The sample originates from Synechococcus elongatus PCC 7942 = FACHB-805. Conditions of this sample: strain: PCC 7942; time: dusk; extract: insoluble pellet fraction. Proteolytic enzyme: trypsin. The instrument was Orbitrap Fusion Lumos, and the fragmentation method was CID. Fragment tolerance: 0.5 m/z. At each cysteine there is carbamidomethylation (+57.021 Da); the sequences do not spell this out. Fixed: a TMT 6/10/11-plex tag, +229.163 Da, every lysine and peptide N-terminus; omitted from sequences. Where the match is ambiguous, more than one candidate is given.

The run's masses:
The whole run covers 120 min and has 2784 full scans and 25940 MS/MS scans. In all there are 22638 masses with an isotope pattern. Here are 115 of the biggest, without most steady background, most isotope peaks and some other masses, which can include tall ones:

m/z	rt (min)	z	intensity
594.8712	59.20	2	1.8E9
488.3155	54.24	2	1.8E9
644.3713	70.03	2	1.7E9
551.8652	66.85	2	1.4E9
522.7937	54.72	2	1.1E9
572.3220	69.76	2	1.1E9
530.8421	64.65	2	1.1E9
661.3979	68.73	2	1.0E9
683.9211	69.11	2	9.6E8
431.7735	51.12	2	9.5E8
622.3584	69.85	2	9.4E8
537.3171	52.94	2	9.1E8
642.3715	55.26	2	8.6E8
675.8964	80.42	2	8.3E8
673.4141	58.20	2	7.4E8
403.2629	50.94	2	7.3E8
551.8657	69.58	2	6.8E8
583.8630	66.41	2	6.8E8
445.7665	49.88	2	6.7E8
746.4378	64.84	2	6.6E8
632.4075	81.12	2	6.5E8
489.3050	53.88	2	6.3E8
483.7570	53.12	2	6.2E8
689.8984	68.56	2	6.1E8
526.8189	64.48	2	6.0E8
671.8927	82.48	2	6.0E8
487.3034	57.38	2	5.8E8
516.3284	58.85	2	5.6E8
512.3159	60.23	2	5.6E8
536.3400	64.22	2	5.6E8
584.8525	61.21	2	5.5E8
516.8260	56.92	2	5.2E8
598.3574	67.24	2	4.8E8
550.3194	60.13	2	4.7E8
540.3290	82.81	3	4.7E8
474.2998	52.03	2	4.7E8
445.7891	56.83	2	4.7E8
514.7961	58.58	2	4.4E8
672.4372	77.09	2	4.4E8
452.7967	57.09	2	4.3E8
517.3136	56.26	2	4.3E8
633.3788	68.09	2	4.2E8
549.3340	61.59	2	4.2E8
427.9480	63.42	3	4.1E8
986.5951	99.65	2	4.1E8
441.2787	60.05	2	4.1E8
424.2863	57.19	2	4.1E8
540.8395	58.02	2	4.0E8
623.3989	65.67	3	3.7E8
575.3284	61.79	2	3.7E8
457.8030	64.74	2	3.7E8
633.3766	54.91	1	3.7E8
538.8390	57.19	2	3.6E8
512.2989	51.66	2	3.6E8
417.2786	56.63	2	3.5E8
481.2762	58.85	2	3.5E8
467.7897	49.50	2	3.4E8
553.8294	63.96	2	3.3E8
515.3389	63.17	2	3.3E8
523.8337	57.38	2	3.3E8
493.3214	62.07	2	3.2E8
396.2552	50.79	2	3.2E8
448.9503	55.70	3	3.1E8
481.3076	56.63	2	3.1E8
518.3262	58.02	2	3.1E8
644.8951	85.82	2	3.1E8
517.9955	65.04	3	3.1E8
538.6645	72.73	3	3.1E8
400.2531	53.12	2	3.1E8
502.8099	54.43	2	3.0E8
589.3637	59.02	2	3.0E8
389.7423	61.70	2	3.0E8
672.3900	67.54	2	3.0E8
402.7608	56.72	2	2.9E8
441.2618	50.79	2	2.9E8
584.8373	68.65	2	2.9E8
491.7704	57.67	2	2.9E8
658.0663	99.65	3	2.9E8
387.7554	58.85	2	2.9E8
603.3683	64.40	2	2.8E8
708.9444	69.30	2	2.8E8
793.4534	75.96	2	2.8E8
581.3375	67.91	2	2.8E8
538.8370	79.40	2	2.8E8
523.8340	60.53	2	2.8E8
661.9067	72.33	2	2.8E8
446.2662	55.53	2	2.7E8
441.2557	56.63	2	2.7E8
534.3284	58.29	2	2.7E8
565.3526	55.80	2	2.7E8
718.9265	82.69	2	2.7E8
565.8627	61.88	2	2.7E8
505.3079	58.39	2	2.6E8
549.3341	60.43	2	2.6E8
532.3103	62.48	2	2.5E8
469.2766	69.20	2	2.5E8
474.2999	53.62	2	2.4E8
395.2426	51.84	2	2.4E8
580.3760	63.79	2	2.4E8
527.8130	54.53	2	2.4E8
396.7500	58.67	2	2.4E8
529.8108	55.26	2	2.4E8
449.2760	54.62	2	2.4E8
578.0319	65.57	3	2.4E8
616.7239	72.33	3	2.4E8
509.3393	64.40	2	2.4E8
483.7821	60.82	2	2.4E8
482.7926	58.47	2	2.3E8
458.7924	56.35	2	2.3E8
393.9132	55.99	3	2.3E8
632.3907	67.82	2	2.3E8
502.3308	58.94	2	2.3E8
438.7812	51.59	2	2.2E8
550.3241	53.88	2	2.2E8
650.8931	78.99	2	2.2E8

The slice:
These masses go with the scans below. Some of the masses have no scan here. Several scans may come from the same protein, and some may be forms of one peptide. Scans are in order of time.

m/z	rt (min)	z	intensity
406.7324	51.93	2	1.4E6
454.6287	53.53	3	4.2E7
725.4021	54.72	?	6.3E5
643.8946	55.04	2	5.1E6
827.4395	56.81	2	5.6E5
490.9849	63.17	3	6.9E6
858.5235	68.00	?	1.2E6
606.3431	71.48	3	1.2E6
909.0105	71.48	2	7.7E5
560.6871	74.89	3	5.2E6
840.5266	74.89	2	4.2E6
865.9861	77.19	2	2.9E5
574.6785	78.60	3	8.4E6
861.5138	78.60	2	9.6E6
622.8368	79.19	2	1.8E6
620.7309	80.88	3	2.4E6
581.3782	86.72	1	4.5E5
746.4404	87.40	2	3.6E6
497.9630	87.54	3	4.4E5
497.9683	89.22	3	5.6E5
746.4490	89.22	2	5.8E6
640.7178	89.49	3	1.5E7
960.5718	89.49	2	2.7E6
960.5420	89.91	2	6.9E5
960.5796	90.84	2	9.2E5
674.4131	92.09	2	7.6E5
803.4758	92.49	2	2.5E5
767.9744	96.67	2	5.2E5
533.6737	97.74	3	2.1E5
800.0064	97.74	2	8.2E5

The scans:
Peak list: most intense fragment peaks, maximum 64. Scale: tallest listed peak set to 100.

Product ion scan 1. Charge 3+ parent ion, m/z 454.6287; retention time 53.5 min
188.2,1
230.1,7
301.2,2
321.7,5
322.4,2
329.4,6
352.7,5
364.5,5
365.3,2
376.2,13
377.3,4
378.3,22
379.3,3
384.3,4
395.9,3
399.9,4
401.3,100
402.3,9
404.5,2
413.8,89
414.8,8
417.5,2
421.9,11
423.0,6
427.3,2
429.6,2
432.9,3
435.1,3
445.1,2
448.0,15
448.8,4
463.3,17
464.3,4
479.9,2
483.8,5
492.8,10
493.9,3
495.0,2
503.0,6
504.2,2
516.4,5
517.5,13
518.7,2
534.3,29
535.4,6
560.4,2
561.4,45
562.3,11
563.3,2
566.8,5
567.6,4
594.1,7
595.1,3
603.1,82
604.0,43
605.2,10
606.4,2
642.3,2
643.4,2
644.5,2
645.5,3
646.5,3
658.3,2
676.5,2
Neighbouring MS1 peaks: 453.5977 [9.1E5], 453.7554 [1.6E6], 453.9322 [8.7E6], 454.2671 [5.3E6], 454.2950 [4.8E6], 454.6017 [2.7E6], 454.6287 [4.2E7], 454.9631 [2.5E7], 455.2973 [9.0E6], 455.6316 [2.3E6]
Peak annotations:
376.2: y1
352.7: y5^2+
377.3: y1 M+1
Sequence: AKEAGAK - 75%
Protein: Threonine synthase (Synpcc7942_2612, Q31JX7), if the peptide is right

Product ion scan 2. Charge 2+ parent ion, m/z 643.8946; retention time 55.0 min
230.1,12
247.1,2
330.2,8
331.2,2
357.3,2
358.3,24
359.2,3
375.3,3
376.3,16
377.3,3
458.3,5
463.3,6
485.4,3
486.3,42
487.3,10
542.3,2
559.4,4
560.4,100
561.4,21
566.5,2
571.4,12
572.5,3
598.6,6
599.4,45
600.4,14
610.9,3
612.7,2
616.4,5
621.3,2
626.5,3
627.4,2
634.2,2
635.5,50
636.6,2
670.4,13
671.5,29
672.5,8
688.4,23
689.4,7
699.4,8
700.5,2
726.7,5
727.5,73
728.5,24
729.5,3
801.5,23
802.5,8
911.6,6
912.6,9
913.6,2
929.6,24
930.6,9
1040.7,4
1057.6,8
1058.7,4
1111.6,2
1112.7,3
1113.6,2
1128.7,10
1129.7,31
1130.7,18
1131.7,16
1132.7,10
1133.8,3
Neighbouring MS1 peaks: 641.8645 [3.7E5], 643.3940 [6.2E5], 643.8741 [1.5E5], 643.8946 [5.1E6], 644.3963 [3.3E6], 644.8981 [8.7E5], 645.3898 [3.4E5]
Peak annotations:
560.4: y3
727.5: b4
599.4: b3
486.3: b2
671.5: y4-NH3
929.6: y6
728.5: b4 M+1
358.3: b1
688.4: y4
801.5: y5
561.4: y3 M+1
376.3: y1
600.4: b3 M+1
670.4: y4-H2O
571.4: a3
487.3: b2 M+1
930.6: y6 M+1
912.6: y6-NH3
330.2: a1
802.5: y5 M+1
672.5: y4-NH3 M+1
689.4: y4 M+1
463.3: y2
458.3: a2
377.3: y1 M+1
542.3: y3-H2O
913.6: y6-NH3 M+1
Sequence: QQIQPSK - 99%
Protein: heme oxygenase (biliverdin-producing) (Synpcc7942_1858, Q9Z3G6)

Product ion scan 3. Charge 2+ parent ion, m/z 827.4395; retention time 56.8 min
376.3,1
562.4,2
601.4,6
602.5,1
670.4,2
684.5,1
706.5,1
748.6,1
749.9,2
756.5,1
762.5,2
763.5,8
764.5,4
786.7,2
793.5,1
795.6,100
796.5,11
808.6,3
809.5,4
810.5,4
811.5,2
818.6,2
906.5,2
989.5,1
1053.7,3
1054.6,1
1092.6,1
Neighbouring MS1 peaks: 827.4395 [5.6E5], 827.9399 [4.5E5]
Peak annotations:
1053.7: b8
818.6: precursor-H2O^2+
1054.6: b8 M+1
Sequence: CATGSSIM[Oxidation]PQK - 90%
Protein: Argininosuccinate lyase (argH, Q8GIS1)

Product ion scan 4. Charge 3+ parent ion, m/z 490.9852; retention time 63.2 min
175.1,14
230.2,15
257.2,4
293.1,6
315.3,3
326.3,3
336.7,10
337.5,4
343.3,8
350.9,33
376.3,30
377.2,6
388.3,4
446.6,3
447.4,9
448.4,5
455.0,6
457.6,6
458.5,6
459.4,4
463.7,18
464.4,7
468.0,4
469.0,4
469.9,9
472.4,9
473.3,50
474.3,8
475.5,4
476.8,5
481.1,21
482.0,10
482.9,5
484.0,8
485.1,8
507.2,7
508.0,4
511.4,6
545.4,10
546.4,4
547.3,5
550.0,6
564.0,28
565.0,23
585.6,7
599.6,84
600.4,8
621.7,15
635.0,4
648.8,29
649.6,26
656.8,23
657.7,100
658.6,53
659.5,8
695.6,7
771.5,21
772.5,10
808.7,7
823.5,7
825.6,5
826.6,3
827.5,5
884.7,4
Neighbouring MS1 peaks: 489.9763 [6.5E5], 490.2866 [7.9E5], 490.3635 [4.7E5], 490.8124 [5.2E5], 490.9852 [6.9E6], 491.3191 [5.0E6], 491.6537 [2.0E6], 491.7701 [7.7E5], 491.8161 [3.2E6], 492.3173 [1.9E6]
Peak annotations:
599.6: b7^2+
350.9: b2^2+
648.8: b8^2+
564.0: b6^2+
771.5: y7
463.7: b4^2+
230.2: y4^2+
175.1: y1
545.4: y5
772.5: y7 M+1
485.1: precursor-H2O^3+
343.3: b1
546.4: y5 M+1
315.3: a1
Sequence: LKPESLAVR - 99%
Protein: UvrABC system protein A (uvrA, Q31PZ0)

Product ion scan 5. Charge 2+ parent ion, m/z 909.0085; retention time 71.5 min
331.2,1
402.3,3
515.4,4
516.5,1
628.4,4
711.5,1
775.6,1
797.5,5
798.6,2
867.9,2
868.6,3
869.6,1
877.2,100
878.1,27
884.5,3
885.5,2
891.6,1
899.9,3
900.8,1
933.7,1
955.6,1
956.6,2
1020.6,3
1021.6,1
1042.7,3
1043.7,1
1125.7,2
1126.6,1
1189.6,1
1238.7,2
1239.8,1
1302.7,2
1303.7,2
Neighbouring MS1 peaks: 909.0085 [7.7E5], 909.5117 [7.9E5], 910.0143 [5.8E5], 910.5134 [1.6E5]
Peak annotations:
797.5: y8
628.4: b4
884.5: y9
1020.6: b8
899.9: precursor-H2O^2+
1042.7: y11
798.6: y8 M+1
885.5: y9 M+1
1043.7: y11 M+1
331.2: b1
1021.6: b8 M+1
Sequence: TAILM[Oxidation]SASPGQLGGLR - 99%
Protein: NADPH-dependent FMN reductase-like domain-containing protein (Synpcc7942_0543, Q31QU4)

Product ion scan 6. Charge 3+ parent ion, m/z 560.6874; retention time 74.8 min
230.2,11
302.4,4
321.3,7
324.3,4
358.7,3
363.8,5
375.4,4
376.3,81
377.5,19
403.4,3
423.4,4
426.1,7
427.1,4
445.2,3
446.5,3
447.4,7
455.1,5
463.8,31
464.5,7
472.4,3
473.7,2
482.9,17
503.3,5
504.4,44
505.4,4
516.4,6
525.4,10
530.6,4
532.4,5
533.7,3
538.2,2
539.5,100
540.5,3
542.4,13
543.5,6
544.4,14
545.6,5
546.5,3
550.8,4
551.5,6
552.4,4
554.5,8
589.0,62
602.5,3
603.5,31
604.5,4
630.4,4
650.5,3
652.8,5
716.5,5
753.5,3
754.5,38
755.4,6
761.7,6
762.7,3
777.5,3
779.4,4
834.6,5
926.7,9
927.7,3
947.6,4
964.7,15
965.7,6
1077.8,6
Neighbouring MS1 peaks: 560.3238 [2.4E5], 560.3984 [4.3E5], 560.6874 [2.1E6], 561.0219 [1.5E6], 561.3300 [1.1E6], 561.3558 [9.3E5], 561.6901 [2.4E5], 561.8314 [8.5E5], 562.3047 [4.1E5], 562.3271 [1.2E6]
Peak annotations:
539.5: b8^2+
376.3: y1
589.0: b9^2+
504.4: y2
754.5: b5
463.8: y6^2+
603.5: y3
377.5: y1 M+1
482.9: b7^2+
964.7: b7
544.4: b3
926.7: y6
755.4: b5 M+1
965.7: b7 M+1
516.4: a3
1077.8: b8
716.5: y4
505.4: y2 M+1
604.5: y3 M+1
927.7: y6 M+1
Sequence: EGQPLPLIVQK - 99%
Protein: Arginine--tRNA ligase (argS, Q8KPU9)

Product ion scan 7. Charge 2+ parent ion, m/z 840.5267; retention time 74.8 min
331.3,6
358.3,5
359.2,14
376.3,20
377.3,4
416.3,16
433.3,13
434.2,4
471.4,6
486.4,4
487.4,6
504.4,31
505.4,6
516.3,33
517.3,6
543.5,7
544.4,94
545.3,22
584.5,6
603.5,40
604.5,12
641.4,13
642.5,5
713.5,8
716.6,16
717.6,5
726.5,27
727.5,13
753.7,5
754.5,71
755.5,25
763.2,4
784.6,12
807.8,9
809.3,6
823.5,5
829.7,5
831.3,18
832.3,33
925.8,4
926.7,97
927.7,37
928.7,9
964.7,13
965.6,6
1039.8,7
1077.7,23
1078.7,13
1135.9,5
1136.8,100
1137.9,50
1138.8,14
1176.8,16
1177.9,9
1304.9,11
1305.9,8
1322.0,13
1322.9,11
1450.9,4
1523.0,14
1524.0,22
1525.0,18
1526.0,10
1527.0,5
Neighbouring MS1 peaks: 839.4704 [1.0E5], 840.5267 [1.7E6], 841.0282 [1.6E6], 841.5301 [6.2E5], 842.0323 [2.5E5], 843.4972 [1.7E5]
Same neutral mass as scan 6, in a different charge state and at about the same time. Shared peaks include that scan's b5, b7, b8, y1, y2, y3, y4 and y6.
Peak annotations:
1136.8: y8
926.7: y6
544.4: b3
754.5: b5
1137.9: y8 M+1
603.5: y3
927.7: y6 M+1
516.3: a3
504.4: y2
726.5: a5
755.5: b5 M+1
1077.7: b8
545.3: b3 M+1
376.3: y1
1176.8: b9
716.6: y4
416.3: b2
359.2: b1
1078.7: b8 M+1
964.7: b7
641.4: b4
1322.0: y10
604.5: y3 M+1
1322.9: y10 M+1
1304.9: b10
1177.9: b9 M+1
1305.9: b10 M+1
1039.8: y7
331.3: a1
505.4: y2 M+1
965.6: b7 M+1
487.4: y2-NH3
717.6: y4 M+1
358.3: y1-H2O
829.7: y5
642.5: b4 M+1
823.5: a6
377.3: y1 M+1
486.4: y2-H2O
Sequence: EGQPLPLIVQK - 99%
Protein: Arginine--tRNA ligase (argS, Q8KPU9)

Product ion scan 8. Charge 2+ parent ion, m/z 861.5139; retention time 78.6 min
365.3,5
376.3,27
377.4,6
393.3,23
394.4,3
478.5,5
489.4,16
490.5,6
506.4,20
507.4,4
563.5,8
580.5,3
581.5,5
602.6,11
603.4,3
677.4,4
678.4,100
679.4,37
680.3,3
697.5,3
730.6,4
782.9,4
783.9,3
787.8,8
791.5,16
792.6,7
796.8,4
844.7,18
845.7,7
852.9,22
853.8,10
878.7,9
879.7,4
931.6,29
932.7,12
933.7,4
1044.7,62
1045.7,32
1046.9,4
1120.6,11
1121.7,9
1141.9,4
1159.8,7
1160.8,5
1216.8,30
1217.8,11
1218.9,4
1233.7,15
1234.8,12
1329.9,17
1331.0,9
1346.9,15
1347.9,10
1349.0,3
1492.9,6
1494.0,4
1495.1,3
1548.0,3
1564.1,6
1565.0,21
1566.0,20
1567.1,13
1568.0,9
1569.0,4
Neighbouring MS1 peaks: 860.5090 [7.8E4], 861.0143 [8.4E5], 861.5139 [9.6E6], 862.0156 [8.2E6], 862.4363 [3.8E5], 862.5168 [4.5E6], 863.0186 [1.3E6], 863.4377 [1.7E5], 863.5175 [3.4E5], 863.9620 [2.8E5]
Peak annotations:
678.4: b4
1044.7: y8
679.4: b4 M+1
1045.7: y8 M+1
1216.8: y10
931.6: y7
376.3: y1
393.3: b1
852.9: precursor-H2O^2+
506.4: b2
844.7: y6
1329.9: y11
489.4: y2
791.5: b5
1233.7: b10
1346.9: b11
1234.8: b10 M+1
932.7: y7 M+1
1217.8: y10 M+1
602.6: y3
1120.6: b9
1347.9: b11 M+1
1331.0: y11 M+1
878.7: b6
1121.7: b9 M+1
787.8: y5
563.5: b3
792.6: b5 M+1
1159.8: y9
845.7: y6 M+1
490.5: y2 M+1
377.4: y1 M+1
1160.8: y9 M+1
478.5: a2
365.3: a1
507.4: b2 M+1
879.7: b6 M+1
1141.9: y9-H2O
730.6: y4
394.4: b1 M+1
580.5: y9^2+
Sequence: YLGDLSGGQILK - 99%
Protein: heme oxygenase (biliverdin-producing) (Synpcc7942_1858, Q9Z3G6)

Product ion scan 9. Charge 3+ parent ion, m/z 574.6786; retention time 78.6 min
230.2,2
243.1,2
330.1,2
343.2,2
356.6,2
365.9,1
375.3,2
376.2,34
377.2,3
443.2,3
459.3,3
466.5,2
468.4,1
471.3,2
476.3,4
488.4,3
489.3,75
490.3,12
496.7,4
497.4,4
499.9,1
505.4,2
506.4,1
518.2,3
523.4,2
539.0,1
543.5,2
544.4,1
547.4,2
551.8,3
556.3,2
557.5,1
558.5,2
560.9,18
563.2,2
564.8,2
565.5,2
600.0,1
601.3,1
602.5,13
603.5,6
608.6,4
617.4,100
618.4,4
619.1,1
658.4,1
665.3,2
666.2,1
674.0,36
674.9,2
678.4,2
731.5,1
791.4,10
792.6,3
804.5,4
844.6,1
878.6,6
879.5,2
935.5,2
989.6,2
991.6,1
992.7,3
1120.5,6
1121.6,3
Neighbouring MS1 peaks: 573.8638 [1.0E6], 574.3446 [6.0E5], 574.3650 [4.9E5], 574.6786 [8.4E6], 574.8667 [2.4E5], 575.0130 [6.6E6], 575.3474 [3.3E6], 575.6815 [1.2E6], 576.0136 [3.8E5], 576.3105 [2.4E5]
Same neutral mass as scan 8, at another charge and at about the same time. Shared peaks include scan 8's b3, b5, b6, b9, y1, y2, y3 and y6.
Peak annotations:
617.4: b10^2+
489.3: y2
674.0: b11^2+
376.2: y1
560.9: b9^2+
602.5: y3
490.3: y2 M+1
791.4: b5
1120.5: b9
603.5: y3 M+1
878.6: b6
1121.6: b9 M+1
377.2: y1 M+1
459.3: b7-H2O^2+
551.8: b9-H2O^2+
992.7: b8
792.6: b5 M+1
466.5: y7^2+
563.2: b3
879.5: b6 M+1
935.5: b7
844.6: y6
Sequence: YLGDLSGGQILK - 99%
Protein: heme oxygenase (biliverdin-producing) (Synpcc7942_1858, Q9Z3G6)

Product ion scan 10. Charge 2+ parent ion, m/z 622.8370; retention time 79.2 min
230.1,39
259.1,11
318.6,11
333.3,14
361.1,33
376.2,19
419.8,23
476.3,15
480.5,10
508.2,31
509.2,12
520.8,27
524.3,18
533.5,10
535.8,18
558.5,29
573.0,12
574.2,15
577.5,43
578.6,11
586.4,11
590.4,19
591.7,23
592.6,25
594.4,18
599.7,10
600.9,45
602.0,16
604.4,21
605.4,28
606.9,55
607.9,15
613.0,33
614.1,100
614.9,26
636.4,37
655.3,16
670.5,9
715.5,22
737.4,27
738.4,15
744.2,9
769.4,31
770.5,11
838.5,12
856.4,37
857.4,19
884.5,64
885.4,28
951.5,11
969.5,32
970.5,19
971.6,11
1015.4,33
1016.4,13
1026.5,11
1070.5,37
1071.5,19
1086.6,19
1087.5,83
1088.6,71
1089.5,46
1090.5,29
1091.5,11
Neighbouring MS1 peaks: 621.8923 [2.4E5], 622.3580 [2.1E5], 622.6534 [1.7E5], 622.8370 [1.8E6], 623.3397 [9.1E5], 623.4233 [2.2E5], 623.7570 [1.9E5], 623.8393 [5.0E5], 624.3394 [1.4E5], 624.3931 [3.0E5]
Peak annotations:
614.1: precursor-H2O^2+
884.5: y7
1070.5: b7
856.4: b5
361.1: b1
969.5: b6
769.4: b4
508.2: b2
885.4: y7 M+1
737.4: y6
1071.5: b7 M+1
857.4: b5 M+1
970.5: b6 M+1
590.4: y5
655.3: b3
738.4: y6 M+1
476.3: y4
333.3: a1
509.2: b2 M+1
259.1: y2-NH3
951.5: b6-H2O
770.5: b4 M+1
Sequence: MFFNSLTR - 99%
Protein: heme oxygenase (biliverdin-producing) (Synpcc7942_1858, Q9Z3G6)

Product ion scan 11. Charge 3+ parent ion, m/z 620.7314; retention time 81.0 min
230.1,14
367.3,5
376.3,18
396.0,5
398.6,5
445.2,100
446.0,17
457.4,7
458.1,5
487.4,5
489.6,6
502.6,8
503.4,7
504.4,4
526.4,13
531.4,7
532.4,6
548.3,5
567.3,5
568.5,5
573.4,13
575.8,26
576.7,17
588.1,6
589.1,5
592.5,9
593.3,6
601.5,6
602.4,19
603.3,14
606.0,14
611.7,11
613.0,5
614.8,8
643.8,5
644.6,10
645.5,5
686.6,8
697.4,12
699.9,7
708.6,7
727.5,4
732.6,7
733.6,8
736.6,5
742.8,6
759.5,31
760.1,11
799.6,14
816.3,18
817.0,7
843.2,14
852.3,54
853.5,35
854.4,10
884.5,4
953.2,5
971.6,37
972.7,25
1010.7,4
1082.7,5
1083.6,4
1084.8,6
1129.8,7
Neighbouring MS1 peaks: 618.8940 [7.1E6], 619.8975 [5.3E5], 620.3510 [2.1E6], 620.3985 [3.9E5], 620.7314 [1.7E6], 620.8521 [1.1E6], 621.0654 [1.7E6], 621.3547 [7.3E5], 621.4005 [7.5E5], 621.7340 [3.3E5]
Peak annotations:
445.2: y4^2+
971.6: b7
759.5: y10^2+
972.7: b7 M+1
376.3: y1
799.6: b5
573.4: b3
644.6: y8^2+
686.6: b4
733.6: y2
531.4: y6^2+
588.1: y7^2+
Sequence: LTELLGDVGKK - 99%
Protein: Argininosuccinate lyase (argH, Q8GIS1)

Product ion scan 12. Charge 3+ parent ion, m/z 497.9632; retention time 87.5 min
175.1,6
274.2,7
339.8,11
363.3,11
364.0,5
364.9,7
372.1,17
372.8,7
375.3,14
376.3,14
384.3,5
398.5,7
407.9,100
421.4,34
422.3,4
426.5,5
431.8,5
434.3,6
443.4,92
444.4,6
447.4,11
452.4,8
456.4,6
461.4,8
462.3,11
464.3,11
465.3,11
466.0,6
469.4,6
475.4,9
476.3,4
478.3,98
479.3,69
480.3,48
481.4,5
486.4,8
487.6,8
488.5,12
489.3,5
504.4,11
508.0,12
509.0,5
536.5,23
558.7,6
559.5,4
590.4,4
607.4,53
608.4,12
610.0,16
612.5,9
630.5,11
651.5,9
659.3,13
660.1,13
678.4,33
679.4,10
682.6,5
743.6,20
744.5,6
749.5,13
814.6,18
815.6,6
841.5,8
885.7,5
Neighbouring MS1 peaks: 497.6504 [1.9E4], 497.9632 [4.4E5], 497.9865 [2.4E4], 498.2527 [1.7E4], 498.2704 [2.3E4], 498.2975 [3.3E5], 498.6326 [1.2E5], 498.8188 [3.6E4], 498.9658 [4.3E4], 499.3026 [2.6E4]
Peak annotations:
407.9: b6^2+
478.3: y4
443.4: b7^2+
607.4: y5
421.4: y3
678.4: y6
536.5: b9^2+
743.6: b5
814.6: b6
610.0: b10^2+
375.3: y7^2+
749.5: y7
608.4: y5 M+1
508.0: b8^2+
339.8: y6^2+
630.5: b4
679.4: y6 M+1
475.4: y9^2+
612.5: b4-H2O
461.4: y4-NH3
274.2: y2
815.6: b6 M+1
175.1: y1
744.5: b5 M+1
434.3: b7-H2O^2+
456.4: b2
431.8: y8^2+
885.7: b7
590.4: y5-NH3
422.3: y3 M+1
Sequence: LLSSLAAEGFVR - 99%
Protein: UvrABC system protein A (uvrA, Q31PZ0)

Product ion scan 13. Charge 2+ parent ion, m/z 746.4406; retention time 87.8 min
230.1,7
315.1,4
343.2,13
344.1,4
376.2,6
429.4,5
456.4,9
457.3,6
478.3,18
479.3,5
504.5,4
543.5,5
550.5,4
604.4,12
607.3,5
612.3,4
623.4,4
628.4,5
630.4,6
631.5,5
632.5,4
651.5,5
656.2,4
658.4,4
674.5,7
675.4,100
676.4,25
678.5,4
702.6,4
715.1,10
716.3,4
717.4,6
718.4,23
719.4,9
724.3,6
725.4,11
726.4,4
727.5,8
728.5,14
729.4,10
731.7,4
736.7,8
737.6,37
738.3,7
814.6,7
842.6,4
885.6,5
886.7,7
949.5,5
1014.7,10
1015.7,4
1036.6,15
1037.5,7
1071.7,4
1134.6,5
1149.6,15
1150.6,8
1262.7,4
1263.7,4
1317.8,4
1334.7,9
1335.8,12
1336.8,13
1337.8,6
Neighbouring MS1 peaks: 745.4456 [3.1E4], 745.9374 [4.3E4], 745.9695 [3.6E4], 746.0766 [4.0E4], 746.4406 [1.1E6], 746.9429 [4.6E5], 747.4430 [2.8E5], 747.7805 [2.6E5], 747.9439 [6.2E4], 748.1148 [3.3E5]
Same neutral mass as scan 12, at another charge and at about the same time. The peaks in common include that scan's b2, b4, b6, b7, y4, y5 and y6.
Peak annotations:
737.6: precursor-H2O^2+
478.3: y4
1036.6: y10
1149.6: y11
343.2: b1
725.4: b5-H2O
1014.7: b8
456.4: b2
1150.6: y11 M+1
1037.5: y10 M+1
814.6: b6
630.4: b4
885.6: b7
543.5: b3
949.5: y9
479.3: y4 M+1
607.3: y5
1071.7: b9
726.4: b5-H2O M+1
1317.8: b11
1015.7: b8 M+1
678.5: y6
612.3: b4-H2O
Sequence: LLSSLAAEGFVR - 99%
Protein: UvrABC system protein A (uvrA, Q31PZ0)

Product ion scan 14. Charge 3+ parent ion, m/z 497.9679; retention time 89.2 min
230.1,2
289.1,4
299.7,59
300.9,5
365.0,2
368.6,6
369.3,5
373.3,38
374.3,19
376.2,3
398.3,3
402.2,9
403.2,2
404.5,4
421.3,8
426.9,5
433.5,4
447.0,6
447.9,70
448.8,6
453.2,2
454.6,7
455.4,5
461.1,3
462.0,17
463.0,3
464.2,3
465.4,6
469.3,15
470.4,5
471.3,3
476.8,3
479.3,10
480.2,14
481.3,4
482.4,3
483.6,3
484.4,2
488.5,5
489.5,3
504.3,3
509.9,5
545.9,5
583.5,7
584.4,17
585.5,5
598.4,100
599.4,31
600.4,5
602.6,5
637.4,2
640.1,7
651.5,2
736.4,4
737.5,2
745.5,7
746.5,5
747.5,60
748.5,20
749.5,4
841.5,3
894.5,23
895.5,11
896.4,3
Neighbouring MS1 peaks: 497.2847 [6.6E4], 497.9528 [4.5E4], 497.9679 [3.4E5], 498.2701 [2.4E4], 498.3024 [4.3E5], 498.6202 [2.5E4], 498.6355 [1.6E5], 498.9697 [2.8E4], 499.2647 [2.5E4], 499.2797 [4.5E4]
Peak annotations:
598.4: y5
447.9: b6^2+
747.5: b5
299.7: y5^2+
373.3: y6^2+
599.4: y5 M+1
894.5: b6
748.5: b5 M+1
584.4: b4
895.5: b6 M+1
402.2: y3
745.5: y6
585.5: b4 M+1
746.5: y6 M+1
289.1: y2
403.2: y3 M+1
Sequence: IAGIYFPVLNR - 99%
Protein: heme oxygenase (biliverdin-producing) (Synpcc7942_1858, Q9Z3G6)

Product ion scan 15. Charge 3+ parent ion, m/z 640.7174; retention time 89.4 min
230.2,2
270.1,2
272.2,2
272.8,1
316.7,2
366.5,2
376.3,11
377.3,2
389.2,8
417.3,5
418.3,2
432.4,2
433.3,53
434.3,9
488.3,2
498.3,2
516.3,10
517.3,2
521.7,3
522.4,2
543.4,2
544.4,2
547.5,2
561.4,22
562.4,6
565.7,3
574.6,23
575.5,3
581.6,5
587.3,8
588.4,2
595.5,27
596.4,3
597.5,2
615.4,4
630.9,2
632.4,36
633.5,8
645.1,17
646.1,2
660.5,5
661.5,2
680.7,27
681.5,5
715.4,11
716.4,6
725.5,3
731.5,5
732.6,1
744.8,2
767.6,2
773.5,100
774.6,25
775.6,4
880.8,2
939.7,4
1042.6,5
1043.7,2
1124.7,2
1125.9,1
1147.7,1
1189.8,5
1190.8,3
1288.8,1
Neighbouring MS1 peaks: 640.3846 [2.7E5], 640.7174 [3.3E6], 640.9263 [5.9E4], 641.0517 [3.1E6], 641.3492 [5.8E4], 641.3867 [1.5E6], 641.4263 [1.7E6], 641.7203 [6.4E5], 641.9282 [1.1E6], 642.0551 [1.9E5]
Peak annotations:
433.3: y2
632.4: y4
680.7: b11^2+
595.5: b9^2+
574.6: y9^2+
561.4: y3
645.1: b10^2+
376.3: y1
434.3: y2 M+1
633.5: y4 M+1
562.4: y3 M+1
1042.6: b8
660.5: b4
1189.8: b9
731.5: y5
615.4: y4-NH3
1190.8: b9 M+1
366.5: y5^2+
377.3: y1 M+1
316.7: y4^2+
544.4: y3-NH3
1043.7: b8 M+1
661.5: b4 M+1
732.6: y5 M+1
1288.8: b10
1147.7: y9
Sequence: AFVLIPDGFVAQGK - 99%
Protein: Threonine synthase (Synpcc7942_2612, Q31JX7)

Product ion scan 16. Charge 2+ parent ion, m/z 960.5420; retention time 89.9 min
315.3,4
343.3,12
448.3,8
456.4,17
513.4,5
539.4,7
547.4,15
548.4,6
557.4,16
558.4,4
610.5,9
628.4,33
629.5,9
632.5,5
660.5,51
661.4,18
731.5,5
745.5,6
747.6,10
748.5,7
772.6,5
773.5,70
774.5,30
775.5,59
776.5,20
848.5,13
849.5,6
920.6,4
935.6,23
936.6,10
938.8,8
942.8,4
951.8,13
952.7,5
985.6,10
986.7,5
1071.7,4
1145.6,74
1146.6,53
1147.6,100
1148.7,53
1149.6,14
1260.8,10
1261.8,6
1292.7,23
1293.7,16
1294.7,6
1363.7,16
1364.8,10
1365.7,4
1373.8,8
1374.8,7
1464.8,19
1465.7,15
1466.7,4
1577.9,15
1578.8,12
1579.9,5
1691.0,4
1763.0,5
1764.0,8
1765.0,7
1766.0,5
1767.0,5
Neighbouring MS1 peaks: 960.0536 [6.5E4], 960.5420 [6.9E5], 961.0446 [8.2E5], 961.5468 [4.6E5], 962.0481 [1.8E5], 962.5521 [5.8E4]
Peak annotations:
1145.6: y10
775.5: b5
1146.6: y10 M+1
628.4: b4
1292.7: y11
776.5: b5 M+1
1464.8: y13
456.4: b2
557.4: b3
1293.7: y11 M+1
1363.7: y12
1465.7: y13 M+1
1577.9: y14
951.8: precursor-H2O^2+
1578.8: y14 M+1
343.3: b1
747.6: a5
1364.8: y12 M+1
629.5: b4 M+1
610.5: b4-H2O
539.4: b3-H2O
731.5: y6-NH3
558.4: b3 M+1
1071.7: b8
920.6: y8
315.3: a1
Sequence: LLTAFPQATQQFLGR - 90%
Protein: Uncharacterized protein (Synpcc7942_2516, Q31K73)

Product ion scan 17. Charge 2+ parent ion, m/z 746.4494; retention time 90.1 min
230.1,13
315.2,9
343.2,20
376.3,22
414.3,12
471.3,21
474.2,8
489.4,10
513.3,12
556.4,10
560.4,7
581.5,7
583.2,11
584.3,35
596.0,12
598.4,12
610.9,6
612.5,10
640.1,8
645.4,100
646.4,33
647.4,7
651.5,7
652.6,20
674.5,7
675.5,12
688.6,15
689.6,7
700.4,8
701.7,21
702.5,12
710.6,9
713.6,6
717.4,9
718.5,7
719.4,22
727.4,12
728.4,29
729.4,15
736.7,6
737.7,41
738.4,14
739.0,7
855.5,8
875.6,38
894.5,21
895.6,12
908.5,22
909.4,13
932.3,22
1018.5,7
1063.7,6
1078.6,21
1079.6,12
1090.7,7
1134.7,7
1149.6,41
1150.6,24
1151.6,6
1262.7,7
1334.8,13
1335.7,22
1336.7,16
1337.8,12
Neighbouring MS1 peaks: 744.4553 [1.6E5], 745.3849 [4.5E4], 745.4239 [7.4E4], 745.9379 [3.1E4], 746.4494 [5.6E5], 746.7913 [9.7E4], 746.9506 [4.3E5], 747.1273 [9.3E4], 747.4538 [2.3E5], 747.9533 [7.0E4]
Same neutral mass as scan 14, in a different charge state. Recurring here: scan 14's b4, b6 and y5.
Peak annotations:
737.7: precursor-H2O^2+
1149.6: y10
584.3: b4
728.4: y6-NH3
1150.6: y10 M+1
719.4: a5
908.5: y7
894.5: b6
471.3: b3
1078.6: y9
343.2: b1
909.4: y7 M+1
598.4: y5
727.4: y6-H2O
1079.6: y9 M+1
414.3: b2
895.6: b6 M+1
556.4: a4
315.2: a1
1090.7: b8
Sequence: IAGIYFPVLNR - 99%
Protein: heme oxygenase (biliverdin-producing) (Synpcc7942_1858, Q9Z3G6)

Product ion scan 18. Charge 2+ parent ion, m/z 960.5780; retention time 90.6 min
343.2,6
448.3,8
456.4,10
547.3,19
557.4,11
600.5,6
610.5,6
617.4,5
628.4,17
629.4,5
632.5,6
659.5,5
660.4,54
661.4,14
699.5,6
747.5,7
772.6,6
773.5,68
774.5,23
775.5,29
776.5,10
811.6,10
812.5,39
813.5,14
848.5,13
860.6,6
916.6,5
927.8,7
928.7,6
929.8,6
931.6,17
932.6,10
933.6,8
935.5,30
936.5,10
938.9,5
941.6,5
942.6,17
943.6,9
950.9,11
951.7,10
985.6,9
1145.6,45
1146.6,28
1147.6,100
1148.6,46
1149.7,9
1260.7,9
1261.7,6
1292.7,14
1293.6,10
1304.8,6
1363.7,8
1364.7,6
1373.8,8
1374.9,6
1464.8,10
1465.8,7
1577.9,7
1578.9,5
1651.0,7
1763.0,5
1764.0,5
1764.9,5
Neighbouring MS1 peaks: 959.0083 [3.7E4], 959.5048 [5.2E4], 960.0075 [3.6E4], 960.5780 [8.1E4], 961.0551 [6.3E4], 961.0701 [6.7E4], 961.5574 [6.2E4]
Peak annotations:
1147.6: y9
773.5: b5
660.4: b4
1148.6: y9 M+1
935.5: y7
774.5: b5 M+1
547.3: b3
661.4: b4 M+1
936.5: y7 M+1
985.6: b7
1260.7: y10
1373.8: y11
448.3: b2
860.6: y6-H2O
1261.7: y10 M+1
1374.9: y11 M+1
Sequence: AFVLIPDGFVAQGK - 90%
Protein: Threonine synthase (Synpcc7942_2612, Q31JX7)

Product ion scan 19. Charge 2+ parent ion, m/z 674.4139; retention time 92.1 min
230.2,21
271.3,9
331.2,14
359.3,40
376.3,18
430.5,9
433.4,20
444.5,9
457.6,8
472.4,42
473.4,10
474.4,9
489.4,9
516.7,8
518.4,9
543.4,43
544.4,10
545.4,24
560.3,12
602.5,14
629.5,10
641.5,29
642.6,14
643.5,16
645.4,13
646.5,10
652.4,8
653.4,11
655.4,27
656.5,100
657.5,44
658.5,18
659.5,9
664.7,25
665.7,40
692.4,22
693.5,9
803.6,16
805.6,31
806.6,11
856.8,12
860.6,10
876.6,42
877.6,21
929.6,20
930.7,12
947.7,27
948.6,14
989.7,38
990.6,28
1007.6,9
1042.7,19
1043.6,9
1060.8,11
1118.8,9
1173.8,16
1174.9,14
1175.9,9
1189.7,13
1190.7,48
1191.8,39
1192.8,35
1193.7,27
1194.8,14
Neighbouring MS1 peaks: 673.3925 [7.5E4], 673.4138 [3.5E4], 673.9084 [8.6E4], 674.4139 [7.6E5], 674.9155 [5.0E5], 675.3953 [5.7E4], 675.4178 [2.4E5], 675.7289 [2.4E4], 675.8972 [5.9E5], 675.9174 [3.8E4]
Peak annotations:
656.5: b4
657.5: b4 M+1
543.4: b3
876.6: y8
472.4: b2
665.7: precursor-H2O^2+
359.3: b1
989.7: y9
805.6: y7
990.6: y9 M+1
947.7: b7
545.4: y5
692.4: y6
877.6: y8 M+1
929.6: b7-H2O
1042.7: b8-H2O
803.6: b5
1173.8: b9
331.2: a1
948.6: b7 M+1
1174.9: b9 M+1
930.7: b7-H2O M+1
806.6: y7 M+1
1060.8: b8
544.4: b3 M+1
473.4: b2 M+1
860.6: b6
1043.6: b8-H2O M+1
444.5: a2
693.5: y6 M+1
Sequence: ELALFGSILR - 99%
Protein: Polymerase nucleotidyl transferase domain-containing protein (Synpcc7942_0274, Q31RL3)

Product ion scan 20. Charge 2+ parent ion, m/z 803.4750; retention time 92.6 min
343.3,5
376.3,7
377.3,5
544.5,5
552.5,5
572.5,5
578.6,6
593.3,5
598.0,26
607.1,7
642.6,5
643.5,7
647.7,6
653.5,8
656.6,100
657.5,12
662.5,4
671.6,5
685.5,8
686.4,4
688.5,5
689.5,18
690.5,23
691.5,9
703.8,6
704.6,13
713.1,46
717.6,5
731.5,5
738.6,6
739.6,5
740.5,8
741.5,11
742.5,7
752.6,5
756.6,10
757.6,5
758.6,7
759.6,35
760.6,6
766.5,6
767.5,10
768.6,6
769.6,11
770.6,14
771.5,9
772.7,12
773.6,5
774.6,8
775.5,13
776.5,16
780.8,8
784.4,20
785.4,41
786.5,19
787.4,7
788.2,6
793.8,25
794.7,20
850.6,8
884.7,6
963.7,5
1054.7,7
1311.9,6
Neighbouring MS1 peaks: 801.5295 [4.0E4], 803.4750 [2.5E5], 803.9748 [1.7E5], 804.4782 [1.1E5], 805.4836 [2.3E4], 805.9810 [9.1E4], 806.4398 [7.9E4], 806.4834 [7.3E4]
Peak annotations:
785.4: a6
775.5: y8-H2O
756.6: b5
850.6: y9
376.3: y3-H2O
1054.7: b9
643.5: b4
884.7: b7
1311.9: b12
738.6: b5-H2O
757.6: b5 M+1
343.3: b1
963.7: y10
Sequence: LATQIGAGLTGVLY - 85%
Protein: UvrABC system protein A (uvrA, Q31PZ0)

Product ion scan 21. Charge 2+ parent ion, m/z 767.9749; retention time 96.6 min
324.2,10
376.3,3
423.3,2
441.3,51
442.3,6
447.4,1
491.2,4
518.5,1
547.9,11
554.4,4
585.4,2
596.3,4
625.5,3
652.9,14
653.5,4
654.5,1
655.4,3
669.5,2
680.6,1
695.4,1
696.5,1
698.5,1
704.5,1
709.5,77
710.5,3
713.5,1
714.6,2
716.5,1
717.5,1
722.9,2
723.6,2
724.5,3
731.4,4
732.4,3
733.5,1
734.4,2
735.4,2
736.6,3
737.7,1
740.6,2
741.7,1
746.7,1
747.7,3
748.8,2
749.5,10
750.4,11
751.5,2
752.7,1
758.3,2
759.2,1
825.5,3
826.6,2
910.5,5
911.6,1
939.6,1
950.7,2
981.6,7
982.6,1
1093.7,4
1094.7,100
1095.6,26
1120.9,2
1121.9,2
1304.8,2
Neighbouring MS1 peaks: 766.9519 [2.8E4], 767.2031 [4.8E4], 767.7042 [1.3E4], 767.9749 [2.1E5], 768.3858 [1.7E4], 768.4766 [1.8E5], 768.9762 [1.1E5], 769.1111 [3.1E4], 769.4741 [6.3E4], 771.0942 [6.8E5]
Peak annotations:
1094.7: b8
441.3: y4
1095.6: b8 M+1
981.6: b7
442.3: y4 M+1
910.5: b6
554.4: y5
724.5: y7
625.5: y6
423.3: y4-H2O
1304.8: b10
982.6: b7 M+1
911.6: b6 M+1
Sequence: LNQPEVAIPLLV - 99%
Protein: Uncharacterized protein SEE0036 (SEE0036, Q8KPQ8)

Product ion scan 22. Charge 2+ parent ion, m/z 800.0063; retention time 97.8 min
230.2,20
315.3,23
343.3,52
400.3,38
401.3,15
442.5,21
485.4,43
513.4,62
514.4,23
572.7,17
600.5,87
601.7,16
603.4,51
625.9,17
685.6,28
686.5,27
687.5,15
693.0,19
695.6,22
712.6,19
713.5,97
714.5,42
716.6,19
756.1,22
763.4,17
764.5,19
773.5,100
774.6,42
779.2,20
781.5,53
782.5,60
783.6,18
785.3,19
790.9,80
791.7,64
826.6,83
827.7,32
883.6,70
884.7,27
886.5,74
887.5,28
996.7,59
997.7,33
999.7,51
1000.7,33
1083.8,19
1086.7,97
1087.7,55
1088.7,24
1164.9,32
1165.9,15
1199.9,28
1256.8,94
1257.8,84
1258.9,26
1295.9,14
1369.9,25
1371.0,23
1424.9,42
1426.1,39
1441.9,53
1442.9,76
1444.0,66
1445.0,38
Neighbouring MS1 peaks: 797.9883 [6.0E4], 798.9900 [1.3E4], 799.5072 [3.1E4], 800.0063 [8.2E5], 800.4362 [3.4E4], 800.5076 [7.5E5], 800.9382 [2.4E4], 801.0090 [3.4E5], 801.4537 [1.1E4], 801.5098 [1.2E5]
Peak annotations:
773.5: y7
1086.7: y10
713.5: b5
1256.8: y12
600.5: y11^2+ or b4
1257.8: y12 M+1
826.6: b6
790.9: precursor-H2O^2+
886.5: y8
883.6: b7
513.4: b3
996.7: b8
1087.7: y10 M+1
343.3: b1
603.4: y5
999.7: y9
485.4: a3
714.5: b5 M+1
1424.9: b12
774.6: y7 M+1
1426.1: b12 M+1
400.3: b2
997.7: b8 M+1
1000.7: y9 M+1
827.7: b6 M+1
1199.9: y11
887.5: y8 M+1
685.6: a5
884.7: b7 M+1
315.3: a1
514.4: b3 M+1
695.6: b5-H2O
1083.8: b9
716.6: y6
1295.9: b11
Sequence: LGLSLLGISVLER - 99%
Protein: Arginine--tRNA ligase (argS, Q8KPU9)

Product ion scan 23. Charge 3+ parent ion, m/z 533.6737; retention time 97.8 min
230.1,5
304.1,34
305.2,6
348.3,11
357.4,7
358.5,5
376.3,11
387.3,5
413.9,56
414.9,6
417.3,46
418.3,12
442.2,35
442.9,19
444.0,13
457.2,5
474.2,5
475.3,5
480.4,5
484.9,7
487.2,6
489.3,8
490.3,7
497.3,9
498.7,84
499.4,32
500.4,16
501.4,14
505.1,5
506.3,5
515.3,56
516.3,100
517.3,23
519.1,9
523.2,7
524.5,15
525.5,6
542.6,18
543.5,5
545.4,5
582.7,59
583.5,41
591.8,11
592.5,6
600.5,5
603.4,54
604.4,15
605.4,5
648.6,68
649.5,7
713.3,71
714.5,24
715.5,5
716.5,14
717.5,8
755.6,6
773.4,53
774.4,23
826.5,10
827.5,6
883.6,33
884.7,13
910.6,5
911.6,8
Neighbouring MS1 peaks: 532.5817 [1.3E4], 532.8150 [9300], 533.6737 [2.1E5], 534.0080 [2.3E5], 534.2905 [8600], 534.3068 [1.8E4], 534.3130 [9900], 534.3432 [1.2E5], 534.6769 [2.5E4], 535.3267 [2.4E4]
Same neutral mass as scan 22, in a different charge state and at about the same time. Shared peaks include that scan's b6, b7, y5, y6 and y7.
Peak annotations:
516.3: y4
498.7: b8^2+
713.3: b12^2+ or b5
648.6: b11^2+
413.9: b6^2+
603.4: y5
773.4: y7
417.3: y3
442.2: b7^2+
304.1: y2
883.6: b7
774.4: y7 M+1
517.3: y4 M+1
542.6: b9^2+
604.4: y5 M+1
716.5: y6
884.7: b7 M+1
418.3: y3 M+1
826.5: b6
717.5: y6 M+1
827.5: b6 M+1
387.3: y7^2+
Sequence: LGLSLLGISVLER - 99%
Protein: Arginine--tRNA ligase (argS, Q8KPU9)

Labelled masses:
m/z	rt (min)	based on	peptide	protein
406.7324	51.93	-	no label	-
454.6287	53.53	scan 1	AKEAGAK (uncertain)	Threonine synthase (Q31JX7), if the peptide is right
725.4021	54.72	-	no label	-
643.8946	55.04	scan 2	QQIQPSK	heme oxygenase (biliverdin-producing) (Q9Z3G6)
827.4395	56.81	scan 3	CATGSSIM[Oxidation]PQK	argH
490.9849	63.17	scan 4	LKPESLAVR	uvrA
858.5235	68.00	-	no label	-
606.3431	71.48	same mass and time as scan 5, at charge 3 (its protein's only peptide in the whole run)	TAILM[Oxidation]SASPGQLGGLR	NADPH-dependent FMN reductase-like domain-containing protein (Q31QU4) (rests on one peptide)
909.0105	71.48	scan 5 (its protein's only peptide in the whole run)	TAILM[Oxidation]SASPGQLGGLR	NADPH-dependent FMN reductase-like domain-containing protein (Q31QU4) (rests on one peptide)
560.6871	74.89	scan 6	EGQPLPLIVQK	argS
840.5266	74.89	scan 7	EGQPLPLIVQK	argS
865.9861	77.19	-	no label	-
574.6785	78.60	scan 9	YLGDLSGGQILK	heme oxygenase (biliverdin-producing) (Q9Z3G6)
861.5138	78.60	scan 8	YLGDLSGGQILK	heme oxygenase (biliverdin-producing) (Q9Z3G6)
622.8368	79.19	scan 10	MFFNSLTR	heme oxygenase (biliverdin-producing) (Q9Z3G6)
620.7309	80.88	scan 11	LTELLGDVGKK	argH
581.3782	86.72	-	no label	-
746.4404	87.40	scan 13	LLSSLAAEGFVR	uvrA
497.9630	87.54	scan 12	LLSSLAAEGFVR	uvrA
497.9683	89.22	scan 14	IAGIYFPVLNR	heme oxygenase (biliverdin-producing) (Q9Z3G6)
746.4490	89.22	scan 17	IAGIYFPVLNR	heme oxygenase (biliverdin-producing) (Q9Z3G6)
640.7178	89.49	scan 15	AFVLIPDGFVAQGK	Threonine synthase (Q31JX7)
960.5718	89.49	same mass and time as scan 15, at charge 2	AFVLIPDGFVAQGK	Threonine synthase (Q31JX7)
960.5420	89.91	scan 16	LLTAFPQATQQFLGR	Uncharacterized protein (Q31K73)
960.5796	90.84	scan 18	AFVLIPDGFVAQGK	Threonine synthase (Q31JX7)
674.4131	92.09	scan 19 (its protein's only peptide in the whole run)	ELALFGSILR	Polymerase nucleotidyl transferase domain-containing protein (Q31RL3) (rests on one peptide)
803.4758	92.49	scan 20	LATQIGAGLTGVLY	uvrA
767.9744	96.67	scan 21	LNQPEVAIPLLV	Uncharacterized protein SEE0036 (Q8KPQ8)
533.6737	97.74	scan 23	LGLSLLGISVLER	argS
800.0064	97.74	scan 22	LGLSLLGISVLER	argS

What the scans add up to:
- Scans 2, 8, 9, 10, 14 and 17: 4 peptides of heme oxygenase (biliverdin-producing) (Synpcc7942_1858, Q9Z3G6). These scans cover residues 66-76, 94-100, 128-139 and 217-224 of its 238 residues.
- Scans 3 and 11: 2 peptides of Argininosuccinate lyase (argH, Q8GIS1). These scans cover residues 97-107 and 278-288 of its 466 residues.
- Scans 4, 12, 13 and 20: 3 peptides of UvrABC system protein A (uvrA, Q31PZ0). These scans cover residues 189-200, 464-472 and 555-568 of its 1003 residues.
- Scans 6, 7, 22 and 23: 2 peptides of Arginine--tRNA ligase (argS, Q8KPU9). These scans cover residues 300-310 and 571-583 of its 584 residues.